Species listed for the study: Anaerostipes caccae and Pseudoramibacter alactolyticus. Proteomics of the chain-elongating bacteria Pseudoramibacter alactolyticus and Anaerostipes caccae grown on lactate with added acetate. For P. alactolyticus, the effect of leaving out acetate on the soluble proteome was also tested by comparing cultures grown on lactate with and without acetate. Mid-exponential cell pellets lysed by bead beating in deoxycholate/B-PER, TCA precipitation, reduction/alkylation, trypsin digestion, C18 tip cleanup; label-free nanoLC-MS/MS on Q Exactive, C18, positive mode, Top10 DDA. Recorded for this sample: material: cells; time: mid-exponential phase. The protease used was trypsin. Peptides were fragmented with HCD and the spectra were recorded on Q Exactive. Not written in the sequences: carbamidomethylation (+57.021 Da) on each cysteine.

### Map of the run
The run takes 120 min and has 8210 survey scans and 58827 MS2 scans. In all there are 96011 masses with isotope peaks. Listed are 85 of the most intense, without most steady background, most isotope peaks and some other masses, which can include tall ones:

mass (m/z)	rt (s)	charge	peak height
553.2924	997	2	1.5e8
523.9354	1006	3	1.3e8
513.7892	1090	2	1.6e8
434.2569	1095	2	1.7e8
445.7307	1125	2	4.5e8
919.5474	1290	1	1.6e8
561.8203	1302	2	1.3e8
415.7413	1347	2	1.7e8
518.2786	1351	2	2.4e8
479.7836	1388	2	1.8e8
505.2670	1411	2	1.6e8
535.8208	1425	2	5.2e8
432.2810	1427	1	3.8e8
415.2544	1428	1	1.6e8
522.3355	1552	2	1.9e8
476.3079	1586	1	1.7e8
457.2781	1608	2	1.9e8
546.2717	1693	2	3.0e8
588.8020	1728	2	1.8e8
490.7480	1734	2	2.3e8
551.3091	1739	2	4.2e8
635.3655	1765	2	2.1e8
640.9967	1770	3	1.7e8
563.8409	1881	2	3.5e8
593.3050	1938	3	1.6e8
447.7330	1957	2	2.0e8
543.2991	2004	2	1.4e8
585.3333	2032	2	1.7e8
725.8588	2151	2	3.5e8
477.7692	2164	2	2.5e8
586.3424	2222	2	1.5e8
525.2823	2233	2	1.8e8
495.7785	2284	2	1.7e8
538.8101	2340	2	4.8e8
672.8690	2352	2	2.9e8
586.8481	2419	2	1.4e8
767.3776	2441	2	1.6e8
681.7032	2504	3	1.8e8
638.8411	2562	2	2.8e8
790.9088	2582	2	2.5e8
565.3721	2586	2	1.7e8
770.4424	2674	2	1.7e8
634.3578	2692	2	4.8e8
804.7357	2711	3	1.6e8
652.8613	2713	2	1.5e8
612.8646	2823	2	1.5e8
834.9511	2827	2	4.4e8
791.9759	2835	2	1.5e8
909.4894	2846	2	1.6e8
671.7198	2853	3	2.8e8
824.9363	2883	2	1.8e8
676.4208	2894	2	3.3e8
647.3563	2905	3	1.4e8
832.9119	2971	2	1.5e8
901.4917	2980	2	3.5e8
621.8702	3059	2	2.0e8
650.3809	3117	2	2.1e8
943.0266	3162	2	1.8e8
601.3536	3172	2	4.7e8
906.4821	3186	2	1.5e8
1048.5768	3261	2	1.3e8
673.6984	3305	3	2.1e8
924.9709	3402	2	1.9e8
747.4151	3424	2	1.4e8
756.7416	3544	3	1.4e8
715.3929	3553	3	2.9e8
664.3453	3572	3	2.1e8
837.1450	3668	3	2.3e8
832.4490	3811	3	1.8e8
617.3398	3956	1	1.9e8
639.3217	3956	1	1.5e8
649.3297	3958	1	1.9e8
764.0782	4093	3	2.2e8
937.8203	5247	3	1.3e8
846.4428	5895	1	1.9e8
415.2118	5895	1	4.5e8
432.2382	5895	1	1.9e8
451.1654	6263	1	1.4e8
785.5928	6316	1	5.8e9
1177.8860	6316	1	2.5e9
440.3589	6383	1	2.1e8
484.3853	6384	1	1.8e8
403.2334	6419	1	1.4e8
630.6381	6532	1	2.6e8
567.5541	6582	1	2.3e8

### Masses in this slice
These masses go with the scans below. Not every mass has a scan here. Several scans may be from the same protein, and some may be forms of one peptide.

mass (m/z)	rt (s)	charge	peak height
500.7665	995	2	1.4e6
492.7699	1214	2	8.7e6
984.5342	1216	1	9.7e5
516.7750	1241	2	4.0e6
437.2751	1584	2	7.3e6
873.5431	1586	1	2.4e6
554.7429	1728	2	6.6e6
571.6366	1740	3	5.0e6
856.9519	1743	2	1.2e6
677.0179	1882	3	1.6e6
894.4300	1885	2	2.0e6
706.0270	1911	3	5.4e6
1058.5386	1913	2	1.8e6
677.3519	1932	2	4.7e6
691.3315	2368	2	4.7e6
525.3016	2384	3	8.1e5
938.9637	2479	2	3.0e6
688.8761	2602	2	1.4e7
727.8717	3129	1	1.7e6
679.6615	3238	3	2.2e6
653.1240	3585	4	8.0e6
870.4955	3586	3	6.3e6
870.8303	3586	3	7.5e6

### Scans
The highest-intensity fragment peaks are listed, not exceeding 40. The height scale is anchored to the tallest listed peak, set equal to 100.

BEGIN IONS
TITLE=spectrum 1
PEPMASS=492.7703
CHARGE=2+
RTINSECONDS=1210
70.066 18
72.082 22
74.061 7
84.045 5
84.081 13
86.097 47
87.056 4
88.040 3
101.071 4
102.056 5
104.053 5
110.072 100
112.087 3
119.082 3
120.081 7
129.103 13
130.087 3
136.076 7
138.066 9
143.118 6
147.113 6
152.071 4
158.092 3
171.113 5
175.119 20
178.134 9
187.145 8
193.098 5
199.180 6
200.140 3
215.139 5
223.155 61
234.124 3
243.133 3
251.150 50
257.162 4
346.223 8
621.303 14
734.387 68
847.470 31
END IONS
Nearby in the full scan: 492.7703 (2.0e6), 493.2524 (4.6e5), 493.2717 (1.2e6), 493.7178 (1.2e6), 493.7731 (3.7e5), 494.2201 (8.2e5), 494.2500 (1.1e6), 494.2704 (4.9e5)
Sequence: HLIESMVR 0.99
Source protein: Glutamine--fructose-6-phosphate aminotransferase [isomerizing] (glmS, B0MBM7, Anaerostipes caccae)
Fragment matches: 72.082 -> imm(V) | 84.045 -> imm(E-H2O) | 86.097 -> imm(L/I) | 102.056 -> imm(E) | 104.053 -> imm(M) | 110.072 -> imm(H) | 112.087 -> imm(R-NH3) | 158.092 -> y_1-NH3 | 175.119 -> y_1 | 215.139 -> int(IE-CO) | 223.155 -> a_2 | 243.133 -> int(IE) | 251.150 -> b_2 | 257.162 -> y_2-NH3 | 346.223 -> b_3-H2O | 621.303 -> y_5 | 734.387 -> y_6 | 847.470 -> y_7

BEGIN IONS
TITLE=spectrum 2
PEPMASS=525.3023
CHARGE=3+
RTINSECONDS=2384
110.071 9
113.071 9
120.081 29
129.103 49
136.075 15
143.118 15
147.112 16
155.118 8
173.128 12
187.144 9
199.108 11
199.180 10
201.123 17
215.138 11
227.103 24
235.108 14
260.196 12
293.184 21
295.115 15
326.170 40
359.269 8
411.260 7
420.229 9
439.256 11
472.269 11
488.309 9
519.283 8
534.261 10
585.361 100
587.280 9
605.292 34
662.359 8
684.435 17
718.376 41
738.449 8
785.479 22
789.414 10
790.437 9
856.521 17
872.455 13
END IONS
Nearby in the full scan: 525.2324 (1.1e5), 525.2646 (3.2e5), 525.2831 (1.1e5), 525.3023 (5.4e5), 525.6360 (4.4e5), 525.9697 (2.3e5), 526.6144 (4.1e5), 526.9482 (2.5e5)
Sequence: KFEEAIATVPEVLK 0.99
Source protein: Glutamine--fructose-6-phosphate aminotransferase [isomerizing] (glmS, B0MBM7, Anaerostipes caccae)
Fragment matches: 120.081 -> imm(F) | 129.103 -> y_1-H2O | 147.112 -> y_1 | 173.128 -> int(TV-CO) | 199.108 -> int(PE-CO) | 201.123 -> int(TV) | 227.103 -> int(PE) | 260.196 -> y_2 | 293.184 -> y_5++ | 326.170 -> int(VPE) | 359.269 -> y_3 | 439.256 -> int(PEVL) | 488.309 -> y_4 | 534.261 -> b_4 | 585.361 -> y_5 | 587.280 -> b_5-H2O | 605.292 -> b_5 | 684.435 -> y_6 | 718.376 -> b_6 | 785.479 -> y_7 | 789.414 -> b_7 | 856.521 -> y_8 | 872.455 -> b_8-H2O

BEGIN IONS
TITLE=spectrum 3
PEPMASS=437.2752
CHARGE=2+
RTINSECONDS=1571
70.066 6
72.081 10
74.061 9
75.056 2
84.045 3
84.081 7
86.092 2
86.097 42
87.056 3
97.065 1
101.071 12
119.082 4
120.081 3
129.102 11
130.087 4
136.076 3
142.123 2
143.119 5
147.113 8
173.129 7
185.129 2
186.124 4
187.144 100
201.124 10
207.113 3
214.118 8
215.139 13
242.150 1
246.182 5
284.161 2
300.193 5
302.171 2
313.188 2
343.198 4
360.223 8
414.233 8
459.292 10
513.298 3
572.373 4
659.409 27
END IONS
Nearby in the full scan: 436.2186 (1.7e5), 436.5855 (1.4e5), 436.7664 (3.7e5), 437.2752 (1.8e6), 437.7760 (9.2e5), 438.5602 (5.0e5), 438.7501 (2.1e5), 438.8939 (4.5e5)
Sequence: TLSIVNVK 0.99
Source protein: Glutamine--fructose-6-phosphate aminotransferase [isomerizing] (glmS, B0MBM7, Anaerostipes caccae)
Fragment matches: 72.081 -> imm(V) | 74.061 -> a_1 | 84.081 -> imm(K-NH3) | 86.097 -> imm(L/I) | 87.056 -> imm(N) | 129.102 -> y_1-H2O | 130.087 -> y_1-NH3 | 147.113 -> y_1 | 173.129 -> int(LS-CO) | 186.124 -> int(VN-CO) | 187.144 -> a_2 | 201.124 -> int(LS) | 214.118 -> int(VN) | 215.139 -> b_2 | 246.182 -> y_2 | 284.161 -> b_3-H2O | 300.193 -> int(SIV) | 302.171 -> b_3 | 313.188 -> int(VNV) | 343.198 -> y_3-NH3 | 360.223 -> y_3 | 414.233 -> int(SIVN) | 459.292 -> y_4 | 572.373 -> y_5 | 659.409 -> y_6

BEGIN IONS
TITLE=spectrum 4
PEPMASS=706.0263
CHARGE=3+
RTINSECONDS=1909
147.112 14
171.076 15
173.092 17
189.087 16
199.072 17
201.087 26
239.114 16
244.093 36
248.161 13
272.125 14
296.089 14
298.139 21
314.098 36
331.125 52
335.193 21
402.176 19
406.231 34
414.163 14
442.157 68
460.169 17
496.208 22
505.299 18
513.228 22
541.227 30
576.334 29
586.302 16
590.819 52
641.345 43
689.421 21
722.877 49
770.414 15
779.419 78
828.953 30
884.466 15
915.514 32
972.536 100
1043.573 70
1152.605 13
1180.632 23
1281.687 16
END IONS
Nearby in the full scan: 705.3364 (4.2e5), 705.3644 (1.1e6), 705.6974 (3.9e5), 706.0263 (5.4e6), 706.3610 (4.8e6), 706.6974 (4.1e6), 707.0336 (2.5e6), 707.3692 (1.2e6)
Sequence: ESDQVLYTHAGPEIAVASTK 0.99
Source protein: Glutamine--fructose-6-phosphate aminotransferase [isomerizing] (glmS, B0MBM7, Anaerostipes caccae)
Fragment matches: 147.112 -> y_1 | 189.087 -> a_2 | 199.072 -> b_2-H2O | 239.114 -> int(TH) | 244.093 -> int(DQ) | 248.161 -> y_2 | 314.098 -> b_3-H2O | 331.125 -> int(SDQ) | 335.193 -> y_3 | 402.176 -> int(YTH) | 406.231 -> y_4 | 442.157 -> b_4-H2O | 460.169 -> b_4 | 505.299 -> y_5 | 541.227 -> b_5-H2O | 576.334 -> y_6 | 590.819 -> y_12++ | 641.345 -> y_13++ | 689.421 -> y_7 | 722.877 -> y_14++ | 770.414 -> y_15-H2O++ | 779.419 -> y_15++ | 828.953 -> y_16++ | 884.466 -> y_17-NH3++ | 915.514 -> y_9 | 972.536 -> y_10 | 1043.573 -> y_11 | 1180.632 -> y_12 | 1281.687 -> y_13

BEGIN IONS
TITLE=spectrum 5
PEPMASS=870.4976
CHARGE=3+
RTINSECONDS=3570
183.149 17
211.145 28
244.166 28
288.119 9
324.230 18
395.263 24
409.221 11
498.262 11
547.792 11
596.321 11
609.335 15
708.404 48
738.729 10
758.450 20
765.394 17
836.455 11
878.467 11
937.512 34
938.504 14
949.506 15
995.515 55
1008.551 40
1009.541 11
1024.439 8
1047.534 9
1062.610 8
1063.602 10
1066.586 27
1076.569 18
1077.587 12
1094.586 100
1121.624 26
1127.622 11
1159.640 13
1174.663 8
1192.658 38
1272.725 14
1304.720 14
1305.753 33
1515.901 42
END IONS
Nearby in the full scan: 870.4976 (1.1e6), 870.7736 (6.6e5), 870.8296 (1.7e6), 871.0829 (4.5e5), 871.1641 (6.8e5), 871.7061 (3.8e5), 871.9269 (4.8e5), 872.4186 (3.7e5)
Sequence: HGTISLVTEGVPIIAIATQDHVLPK 0.98
Source protein: Glutamine--fructose-6-phosphate aminotransferase [isomerizing] (glmS, B0MBM7, Anaerostipes caccae)
Fragment matches: 183.149 -> int(PI-CO) | 211.145 -> int(PI) | 244.166 -> y_2 | 288.119 -> int(TEG) | 324.230 -> int(PII) | 395.263 -> int(PIIA) | 409.221 -> b_4 | 498.262 -> b_10++ | 547.792 -> b_11++ | 596.321 -> b_12++ | 609.335 -> b_6 | 708.404 -> b_7 | 758.450 -> y_14++ | 836.455 -> y_7 | 937.512 -> y_8 | 938.504 -> b_9 | 995.515 -> b_10 | 1008.551 -> y_9 | 1066.586 -> a_11 | 1076.569 -> b_11-H2O | 1077.587 -> b_21++ | 1094.586 -> b_11 | 1121.624 -> y_10 | 1174.663 -> y_11-H2O | 1192.658 -> y_11 | 1304.720 -> b_13 | 1305.753 -> y_12 | 1515.901 -> y_14

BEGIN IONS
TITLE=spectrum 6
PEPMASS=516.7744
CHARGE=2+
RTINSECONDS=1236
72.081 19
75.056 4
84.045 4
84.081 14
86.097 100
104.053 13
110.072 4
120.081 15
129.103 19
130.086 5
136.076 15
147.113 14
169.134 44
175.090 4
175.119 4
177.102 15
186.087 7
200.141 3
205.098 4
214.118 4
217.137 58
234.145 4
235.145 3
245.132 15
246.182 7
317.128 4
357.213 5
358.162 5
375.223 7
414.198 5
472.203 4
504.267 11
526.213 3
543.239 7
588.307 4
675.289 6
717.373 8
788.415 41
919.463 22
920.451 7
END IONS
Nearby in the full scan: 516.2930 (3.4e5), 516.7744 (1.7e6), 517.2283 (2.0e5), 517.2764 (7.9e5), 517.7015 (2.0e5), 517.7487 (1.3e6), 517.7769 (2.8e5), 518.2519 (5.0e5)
Sequence: IMANVEEVK 0.99
Source protein: Glutamine--fructose-6-phosphate aminotransferase [isomerizing] (glmS, B0MBM7, Anaerostipes caccae)
Fragment matches: 72.081 -> imm(V) | 84.045 -> imm(E-H2O) | 84.081 -> imm(K-NH3) | 86.097 -> imm(L/I) | 104.053 -> imm(M) | 129.103 -> y_1-H2O | 130.086 -> y_1-NH3 | 147.113 -> y_1 | 186.087 -> int(AN) | 214.118 -> int(NV) | 217.137 -> a_2 | 245.132 -> b_2 | 246.182 -> y_2 | 317.128 -> int(MAN) | 357.213 -> y_3-H2O | 358.162 -> int(VEE) | 375.223 -> y_3 | 414.198 -> int(ANVE) | 472.203 -> int(NVEE) | 504.267 -> y_4 | 717.373 -> y_6 | 788.415 -> y_7 | 919.463 -> y_8

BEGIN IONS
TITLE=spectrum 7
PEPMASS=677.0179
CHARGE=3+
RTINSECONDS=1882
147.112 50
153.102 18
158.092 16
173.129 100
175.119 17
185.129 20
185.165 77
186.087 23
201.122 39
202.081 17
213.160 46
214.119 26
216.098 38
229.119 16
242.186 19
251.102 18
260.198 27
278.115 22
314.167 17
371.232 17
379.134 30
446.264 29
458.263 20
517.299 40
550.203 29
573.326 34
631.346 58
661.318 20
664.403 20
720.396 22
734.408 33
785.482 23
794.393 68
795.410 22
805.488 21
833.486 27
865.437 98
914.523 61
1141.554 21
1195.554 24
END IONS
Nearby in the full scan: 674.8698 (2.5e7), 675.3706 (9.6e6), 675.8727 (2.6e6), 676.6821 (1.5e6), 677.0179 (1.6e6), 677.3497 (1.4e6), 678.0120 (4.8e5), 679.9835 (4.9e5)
Sequence: LKEISYVNSEAYNAGELK at M+1 0.99
Source protein: Glutamine--fructose-6-phosphate aminotransferase [isomerizing] (glmS, B0MBM7, Anaerostipes caccae)
Fragment matches: 147.112 -> y_1 | 242.186 -> b_2 | 260.198 -> y_2 | 371.232 -> b_3 | 446.264 -> y_4 | 458.263 -> int(KEIS) | 517.299 -> y_5 | 631.346 -> y_6 | 734.408 -> b_6 | 794.393 -> y_7 | 805.488 -> a_7 | 833.486 -> b_7 | 865.437 -> y_8 | 1195.554 -> y_11

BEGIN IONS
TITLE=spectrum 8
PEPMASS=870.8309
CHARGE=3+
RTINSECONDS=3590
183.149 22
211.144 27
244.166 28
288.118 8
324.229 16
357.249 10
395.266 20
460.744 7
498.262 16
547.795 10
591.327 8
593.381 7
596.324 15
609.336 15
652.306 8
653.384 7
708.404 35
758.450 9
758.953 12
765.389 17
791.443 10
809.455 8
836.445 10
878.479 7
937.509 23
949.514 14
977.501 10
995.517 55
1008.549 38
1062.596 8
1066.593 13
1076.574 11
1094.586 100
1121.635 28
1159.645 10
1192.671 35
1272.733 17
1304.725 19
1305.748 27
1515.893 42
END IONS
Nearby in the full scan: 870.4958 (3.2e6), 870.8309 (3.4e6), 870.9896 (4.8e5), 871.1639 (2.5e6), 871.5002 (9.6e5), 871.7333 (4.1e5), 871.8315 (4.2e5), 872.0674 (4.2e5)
Sequence: HGTISLVTEGVPIIAIATQDHVLPK at M+1 0.99
Source protein: Glutamine--fructose-6-phosphate aminotransferase [isomerizing] (glmS, B0MBM7, Anaerostipes caccae)
Fragment matches: 183.149 -> int(PI-CO) | 211.144 -> int(PI) | 244.166 -> y_2 | 288.118 -> int(TEG) | 324.229 -> int(PII) | 357.249 -> y_3 | 395.266 -> int(PIIA) | 460.744 -> b_9-H2O++ | 498.262 -> b_10++ | 547.795 -> b_11++ | 591.327 -> b_6-H2O | 593.381 -> y_5 | 596.324 -> b_12++ | 609.336 -> b_6 | 653.384 -> y_12++ | 708.404 -> b_7 | 758.450 -> y_14++ | 758.953 -> y_14++ isotope | 791.443 -> b_8-H2O | 809.455 -> b_8 | 937.509 -> y_8 | 977.501 -> b_10-H2O | 995.517 -> b_10 | 1008.549 -> y_9 | 1066.593 -> a_11 | 1076.574 -> b_11-H2O | 1094.586 -> b_11 | 1121.635 -> y_10 | 1192.671 -> y_11 | 1304.725 -> b_13 | 1305.748 -> y_12 | 1515.893 -> y_14

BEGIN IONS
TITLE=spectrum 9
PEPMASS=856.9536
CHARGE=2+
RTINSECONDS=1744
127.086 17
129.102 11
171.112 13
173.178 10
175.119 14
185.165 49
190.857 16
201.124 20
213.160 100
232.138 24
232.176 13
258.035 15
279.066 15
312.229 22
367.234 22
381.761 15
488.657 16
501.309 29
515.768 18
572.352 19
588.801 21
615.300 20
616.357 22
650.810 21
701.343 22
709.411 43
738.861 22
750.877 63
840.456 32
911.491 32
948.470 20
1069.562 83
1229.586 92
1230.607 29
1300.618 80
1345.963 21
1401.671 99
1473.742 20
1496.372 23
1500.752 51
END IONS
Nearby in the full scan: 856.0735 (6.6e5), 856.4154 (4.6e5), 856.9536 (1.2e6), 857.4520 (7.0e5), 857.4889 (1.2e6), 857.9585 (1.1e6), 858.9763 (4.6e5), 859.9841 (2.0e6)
Sequence: VIVTACGTAMHAGLVGR 0.99
Source protein: Glutamine--fructose-6-phosphate aminotransferase [isomerizing] (glmS, B0MBM7, Anaerostipes caccae)
Fragment matches: 171.112 -> int(GL) | 175.119 -> y_1 | 185.165 -> a_2 | 201.124 -> int(VT) | 213.160 -> b_2 | 232.138 -> y_2 | 312.229 -> b_3 | 501.309 -> y_5 | 572.352 -> y_6 | 615.300 -> y_12++ | 650.810 -> y_13++ | 701.343 -> y_14++ | 709.411 -> y_7 | 750.877 -> y_15++ | 840.456 -> y_8 | 911.491 -> y_9 | 1069.562 -> y_11 | 1229.586 -> y_12 | 1300.618 -> y_13 | 1401.671 -> y_14 | 1500.752 -> y_15

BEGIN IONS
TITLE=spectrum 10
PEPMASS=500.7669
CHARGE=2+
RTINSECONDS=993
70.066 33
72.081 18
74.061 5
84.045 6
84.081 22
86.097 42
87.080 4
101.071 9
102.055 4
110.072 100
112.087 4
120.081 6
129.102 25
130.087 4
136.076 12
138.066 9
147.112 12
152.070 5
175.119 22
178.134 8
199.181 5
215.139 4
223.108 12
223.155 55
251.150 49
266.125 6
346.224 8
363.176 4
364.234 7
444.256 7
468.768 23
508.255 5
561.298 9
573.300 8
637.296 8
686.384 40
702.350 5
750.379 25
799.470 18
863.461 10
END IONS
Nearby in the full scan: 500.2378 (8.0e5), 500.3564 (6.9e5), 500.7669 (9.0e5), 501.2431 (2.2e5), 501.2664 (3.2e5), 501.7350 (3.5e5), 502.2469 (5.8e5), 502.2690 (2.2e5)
Against scan 1, the neutral mass is about 15.99 Da heavier. Recurring here: that scan's b_2 and y_1. Shifted by that mass: that scan's y_5 to 637.296, y_6 to 750.379, y_7 to 863.461.
Sequence: HLIESM[+15.9949]VR 0.99
Source protein: Glutamine--fructose-6-phosphate aminotransferase [isomerizing] (glmS, B0MBM7, Anaerostipes caccae)
Fragment matches: 72.081 -> imm(V) | 84.045 -> imm(E-H2O) | 86.097 -> imm(L/I) | 102.055 -> imm(E) | 110.072 -> imm(H) | 112.087 -> imm(R-NH3) | 175.119 -> y_1 | 223.155 -> a_2 | 251.150 -> b_2 | 346.224 -> b_3-H2O | 364.234 -> b_3 | 444.256 -> y_4-CH4SO | 468.768 -> precursor-CH4SO++ | 508.255 -> y_4 | 573.300 -> y_5-CH4SO | 637.296 -> y_5 | 686.384 -> y_6-CH4SO | 750.379 -> y_6 | 799.470 -> y_7-CH4SO | 863.461 -> y_7

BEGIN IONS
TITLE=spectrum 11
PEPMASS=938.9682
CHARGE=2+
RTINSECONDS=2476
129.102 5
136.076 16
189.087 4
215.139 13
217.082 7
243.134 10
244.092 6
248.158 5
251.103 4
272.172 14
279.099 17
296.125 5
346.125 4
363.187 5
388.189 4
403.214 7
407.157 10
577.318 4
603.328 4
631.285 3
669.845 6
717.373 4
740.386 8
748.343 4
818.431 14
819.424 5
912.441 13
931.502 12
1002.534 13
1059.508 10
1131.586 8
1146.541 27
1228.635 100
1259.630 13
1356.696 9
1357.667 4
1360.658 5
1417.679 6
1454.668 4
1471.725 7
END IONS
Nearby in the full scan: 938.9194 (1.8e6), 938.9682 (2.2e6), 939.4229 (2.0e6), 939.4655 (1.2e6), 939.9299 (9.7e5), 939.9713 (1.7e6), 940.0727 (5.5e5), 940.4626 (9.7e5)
Sequence: EIYDQPEALTNTVMPR 0.90
Source protein: Glutamine--fructose-6-phosphate aminotransferase [isomerizing] (glmS, B0MBM7, Anaerostipes caccae)
Fragment matches: 136.076 -> imm(Y) | 215.139 -> a_2 | 243.134 -> b_2 | 244.092 -> int(DQ) | 251.103 -> int(YD-CO) | 272.172 -> y_2 | 279.099 -> int(YD) | 388.189 -> b_3-H2O | 403.214 -> y_3 | 407.157 -> int(YDQ) | 603.328 -> y_5 | 669.845 -> y_12-H2O++ | 717.373 -> y_6 | 818.431 -> y_7 | 931.502 -> y_8 | 1002.534 -> y_9 | 1059.508 -> b_9 | 1131.586 -> y_10 | 1228.635 -> y_11 | 1356.696 -> y_12 | 1471.725 -> y_13
Further peaks fit a co-eluting peptide: SEENGTLSFGDYTLDTK, 2+, precursor 938.93. Ions: 217.082 -> b_2 | 346.125 -> b_3 | 363.187 -> y_3 | 577.318 -> y_5 | 740.386 -> y_6 | 1146.541 -> y_10 | 1360.658 -> y_12 | 1417.679 -> y_13

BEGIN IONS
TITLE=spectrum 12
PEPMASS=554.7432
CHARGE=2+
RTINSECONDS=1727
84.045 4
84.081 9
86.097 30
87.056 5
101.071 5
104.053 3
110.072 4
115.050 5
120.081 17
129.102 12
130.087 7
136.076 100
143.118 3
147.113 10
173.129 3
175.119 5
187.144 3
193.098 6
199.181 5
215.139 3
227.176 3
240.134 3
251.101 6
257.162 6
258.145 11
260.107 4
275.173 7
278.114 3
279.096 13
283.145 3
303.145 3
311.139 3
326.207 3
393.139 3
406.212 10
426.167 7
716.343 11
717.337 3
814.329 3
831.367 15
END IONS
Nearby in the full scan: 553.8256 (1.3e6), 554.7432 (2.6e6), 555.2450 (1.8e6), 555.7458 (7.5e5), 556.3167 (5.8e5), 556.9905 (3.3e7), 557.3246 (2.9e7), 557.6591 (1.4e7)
Sequence: GGYDYFMQK 0.99
Source protein: Glutamine--fructose-6-phosphate aminotransferase [isomerizing] (glmS, B0MBM7, Anaerostipes caccae)
Fragment matches: 84.045 -> imm(Q-NH3) | 84.081 -> imm(K-NH3) | 87.056 -> a_2 | 101.071 -> imm(Q) | 104.053 -> imm(M) | 115.050 -> b_2 | 120.081 -> imm(F) | 129.102 -> y_1-H2O | 130.087 -> y_1-NH3 | 136.076 -> imm(Y) | 147.113 -> y_1 | 251.101 -> int(YD-CO) | 257.162 -> y_2-H2O | 258.145 -> y_2-NH3 | 260.107 -> int(MQ) | 275.173 -> y_2 | 278.114 -> b_3 | 279.096 -> int(YD) | 283.145 -> int(YF-CO) | 311.139 -> int(YF) | 393.139 -> b_4 | 406.212 -> y_3 | 426.167 -> int(DYF) | 716.343 -> y_5 | 831.367 -> y_6

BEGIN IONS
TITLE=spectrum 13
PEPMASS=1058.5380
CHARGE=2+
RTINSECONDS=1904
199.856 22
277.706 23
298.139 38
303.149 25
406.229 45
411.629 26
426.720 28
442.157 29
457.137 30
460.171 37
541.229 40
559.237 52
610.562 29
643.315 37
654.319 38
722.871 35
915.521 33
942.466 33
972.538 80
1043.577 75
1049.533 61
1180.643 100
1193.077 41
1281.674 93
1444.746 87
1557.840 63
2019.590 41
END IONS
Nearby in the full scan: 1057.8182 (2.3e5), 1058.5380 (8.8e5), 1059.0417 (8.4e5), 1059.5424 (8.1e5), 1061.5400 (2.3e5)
The same neutral mass as scan 4, in a different charge state and at about the same time. The peaks in common include scan 4's b_4, y_4, y_9, y_10, y_11, y_12, y_13 and y_14++.
Sequence: ESDQVLYTHAGPEIAVASTK 0.90
Source protein: Glutamine--fructose-6-phosphate aminotransferase [isomerizing] (glmS, B0MBM7, Anaerostipes caccae)
Fragment matches: 406.229 -> y_4 | 442.157 -> b_4-H2O | 460.171 -> b_4 | 541.229 -> b_5-H2O | 559.237 -> b_5 | 654.319 -> b_6-H2O | 722.871 -> y_14++ | 915.521 -> y_9 | 972.538 -> y_10 | 1043.577 -> y_11 | 1049.533 -> precursor-H2O++ | 1180.643 -> y_12 | 1281.674 -> y_13 | 1444.746 -> y_14 | 1557.840 -> y_15

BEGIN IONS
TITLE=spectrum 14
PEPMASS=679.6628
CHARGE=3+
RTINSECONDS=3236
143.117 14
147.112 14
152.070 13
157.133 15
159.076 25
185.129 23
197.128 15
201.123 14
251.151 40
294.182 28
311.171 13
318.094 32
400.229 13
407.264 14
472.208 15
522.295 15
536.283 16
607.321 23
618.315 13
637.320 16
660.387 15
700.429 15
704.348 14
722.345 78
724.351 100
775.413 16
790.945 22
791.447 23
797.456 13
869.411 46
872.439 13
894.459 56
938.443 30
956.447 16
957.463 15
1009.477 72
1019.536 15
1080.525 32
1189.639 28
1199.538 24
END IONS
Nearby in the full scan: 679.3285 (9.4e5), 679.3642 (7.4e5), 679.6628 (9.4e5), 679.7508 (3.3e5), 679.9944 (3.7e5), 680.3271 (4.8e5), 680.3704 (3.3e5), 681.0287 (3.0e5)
Sequence: LHN[+0.9840]GLADFSADGISDDLFK at M+1 0.90
Source protein: Glutamine--fructose-6-phosphate aminotransferase [isomerizing] (glmS, B0MBM7, Anaerostipes caccae)
Fragment matches: 147.112 -> y_1 | 157.133 -> int(LA-CO) | 159.076 -> int(SA) | 185.129 -> int(LA) | 201.123 -> int(IS) | 251.151 -> b_2 | 294.182 -> y_2 | 318.094 -> int(SDD) | 407.264 -> y_3 | 522.295 -> y_4 | 536.283 -> b_5 | 607.321 -> b_6 | 637.320 -> y_5 | 722.345 -> b_7 | 724.351 -> y_6 | 869.411 -> b_8 | 894.459 -> y_8 | 938.443 -> b_9-H2O | 956.447 -> b_9 | 1009.477 -> y_9 | 1080.525 -> y_10 | 1199.538 -> b_12

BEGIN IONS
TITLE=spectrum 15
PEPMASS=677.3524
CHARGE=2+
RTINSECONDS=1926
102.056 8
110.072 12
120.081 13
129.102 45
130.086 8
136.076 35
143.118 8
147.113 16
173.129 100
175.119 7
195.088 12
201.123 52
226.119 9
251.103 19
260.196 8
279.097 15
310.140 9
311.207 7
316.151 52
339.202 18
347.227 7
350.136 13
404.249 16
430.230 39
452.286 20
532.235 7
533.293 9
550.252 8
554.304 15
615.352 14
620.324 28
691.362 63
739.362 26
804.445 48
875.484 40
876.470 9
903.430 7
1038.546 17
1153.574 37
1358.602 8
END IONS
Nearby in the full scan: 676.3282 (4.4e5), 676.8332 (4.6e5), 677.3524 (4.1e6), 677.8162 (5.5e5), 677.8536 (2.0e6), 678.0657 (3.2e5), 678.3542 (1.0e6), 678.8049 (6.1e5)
Sequence: SLDYAIASEGSLK 0.99
Source protein: Glutamine--fructose-6-phosphate aminotransferase [isomerizing] (glmS, B0MBM7, Anaerostipes caccae)
Fragment matches: 102.056 -> imm(E) | 129.102 -> y_1-H2O | 130.086 -> y_1-NH3 | 136.076 -> imm(Y) | 147.113 -> y_1 | 173.129 -> a_2 | 201.123 -> b_2 | 251.103 -> int(DY-CO) | 260.196 -> y_2 | 279.097 -> int(DY) | 316.151 -> b_3 | 347.227 -> y_3 | 350.136 -> int(DYA) | 404.249 -> y_4 | 532.235 -> b_5-H2O | 533.293 -> y_5 | 550.252 -> b_5 | 620.324 -> y_6 | 691.362 -> y_7 | 804.445 -> y_8 | 875.484 -> y_9 | 1038.546 -> y_10 | 1153.574 -> y_11

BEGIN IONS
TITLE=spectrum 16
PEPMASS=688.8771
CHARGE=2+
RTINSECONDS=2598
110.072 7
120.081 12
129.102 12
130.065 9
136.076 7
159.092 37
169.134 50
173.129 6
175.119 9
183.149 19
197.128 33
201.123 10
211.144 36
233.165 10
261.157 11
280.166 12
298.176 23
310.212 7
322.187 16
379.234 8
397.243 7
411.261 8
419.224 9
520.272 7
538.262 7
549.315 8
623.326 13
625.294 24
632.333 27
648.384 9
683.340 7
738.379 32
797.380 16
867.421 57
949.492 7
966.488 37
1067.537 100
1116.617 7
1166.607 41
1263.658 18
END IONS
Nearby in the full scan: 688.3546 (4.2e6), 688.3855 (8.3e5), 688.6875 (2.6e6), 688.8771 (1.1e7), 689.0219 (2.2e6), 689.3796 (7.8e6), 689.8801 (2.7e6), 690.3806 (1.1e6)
Sequence: IPVTVELSSEFR 0.99
Source protein: Glutamine--fructose-6-phosphate aminotransferase [isomerizing] (glmS, B0MBM7, Anaerostipes caccae)
Fragment matches: 120.081 -> imm(F) | 169.134 -> int(PV-CO) | 173.129 -> int(VT-CO) | 175.119 -> y_1 | 183.149 -> a_2 | 197.128 -> int(PV) | 201.123 -> int(VT) | 211.144 -> b_2 | 280.166 -> int(PVT-H2O) | 298.176 -> int(PVT) | 310.212 -> b_3 | 322.187 -> y_2 | 397.243 -> int(PVTV) | 411.261 -> b_4 | 538.262 -> y_4 | 623.326 -> y_11-H2O++ | 625.294 -> y_5 | 632.333 -> y_11++ | 738.379 -> y_6 | 867.421 -> y_7 | 966.488 -> y_8 | 1067.537 -> y_9 | 1166.607 -> y_10 | 1263.658 -> y_11
Further peaks fit a co-eluting peptide: LIHGQVMTSWLNYTSANK, 3+, precursor 688.35. Ions: 261.157 -> y_2 | 419.224 -> y_4 | 520.272 -> y_5 | 549.315 -> b_5 | 648.384 -> b_6 | 683.340 -> y_6 | 797.380 -> y_7

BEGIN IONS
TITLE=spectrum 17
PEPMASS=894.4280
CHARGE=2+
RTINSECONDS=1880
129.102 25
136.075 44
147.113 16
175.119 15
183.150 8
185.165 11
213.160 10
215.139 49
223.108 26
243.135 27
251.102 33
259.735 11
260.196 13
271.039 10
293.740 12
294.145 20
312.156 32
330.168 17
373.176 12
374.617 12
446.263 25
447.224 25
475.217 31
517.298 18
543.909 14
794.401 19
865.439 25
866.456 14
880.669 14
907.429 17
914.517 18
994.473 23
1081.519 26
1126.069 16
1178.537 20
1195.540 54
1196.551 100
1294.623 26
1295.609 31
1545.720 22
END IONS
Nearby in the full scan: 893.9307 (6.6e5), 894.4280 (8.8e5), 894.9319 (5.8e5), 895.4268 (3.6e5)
Sequence: EISYVNSEAYNAGELK at M+1 0.55 or EISYVN[+0.9840]SEAYNAGELK 0.35
Either deamidation, or the instrument picked a heavier isotope.
Source protein: Glutamine--fructose-6-phosphate aminotransferase [isomerizing] (glmS, B0MBM7, Anaerostipes caccae)
Fragment matches for the leading candidate: 129.102 -> y_1-H2O | 136.075 -> imm(Y) | 147.113 -> y_1 | 215.139 -> a_2 | 223.108 -> int(SY-CO) | 243.135 -> b_2 | 251.102 -> int(SY) | 260.196 -> y_2 | 312.156 -> b_3-H2O | 330.168 -> b_3 | 446.263 -> y_4 | 475.217 -> b_4-H2O | 517.298 -> y_5 | 794.401 -> y_7 | 865.439 -> y_8 | 994.473 -> y_9 | 1081.519 -> y_10 | 1178.537 -> y_11-NH3 | 1195.540 -> y_11 | 1196.551 -> y_11 isotope | 1294.623 -> y_12

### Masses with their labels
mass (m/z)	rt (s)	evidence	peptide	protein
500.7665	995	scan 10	HLIESM[+15.9949]VR	glmS
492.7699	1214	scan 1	HLIESMVR	glmS
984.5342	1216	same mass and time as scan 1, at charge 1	HLIESMVR	glmS
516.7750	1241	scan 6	IMANVEEVK	glmS
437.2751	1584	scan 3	TLSIVNVK	glmS
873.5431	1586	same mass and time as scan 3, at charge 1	TLSIVNVK	glmS
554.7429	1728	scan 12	GGYDYFMQK	glmS
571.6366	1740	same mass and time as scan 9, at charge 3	VIVTACGTAMHAGLVGR	glmS
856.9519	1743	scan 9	VIVTACGTAMHAGLVGR	glmS
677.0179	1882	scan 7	LKEISYVNSEAYNAGELK at M+1	glmS
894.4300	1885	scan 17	EISYVNSEAYNAGELK at M+1 (uncertain)	glmS
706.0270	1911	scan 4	ESDQVLYTHAGPEIAVASTK	glmS
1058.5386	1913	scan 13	ESDQVLYTHAGPEIAVASTK	glmS
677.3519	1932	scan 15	SLDYAIASEGSLK	glmS
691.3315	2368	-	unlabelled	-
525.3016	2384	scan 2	KFEEAIATVPEVLK	glmS
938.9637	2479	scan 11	EIYDQPEALTNTVMPR	glmS
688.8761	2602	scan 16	IPVTVELSSEFR	glmS
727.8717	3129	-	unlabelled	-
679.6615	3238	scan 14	LHN[+0.9840]GLADFSADGISDDLFK at M+1	glmS
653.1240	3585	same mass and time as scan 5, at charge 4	HGTISLVTEGVPIIAIATQDHVLPK	glmS
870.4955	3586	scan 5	HGTISLVTEGVPIIAIATQDHVLPK	glmS
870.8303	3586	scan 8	HGTISLVTEGVPIIAIATQDHVLPK at M+1	glmS

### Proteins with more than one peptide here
- Scans 1, 2, 3, 4, 5, 6, 7, 8, 9, 10, 11, 12, 13, 14, 15, 16 and 17: 14 peptides of Glutamine--fructose-6-phosphate aminotransferase [isomerizing] (glmS, B0MBM7, Anaerostipes caccae). These scans cover residues 245-288, 293-329, 367-374, 381-400, 434-447 and 471-535 of its 606 residues.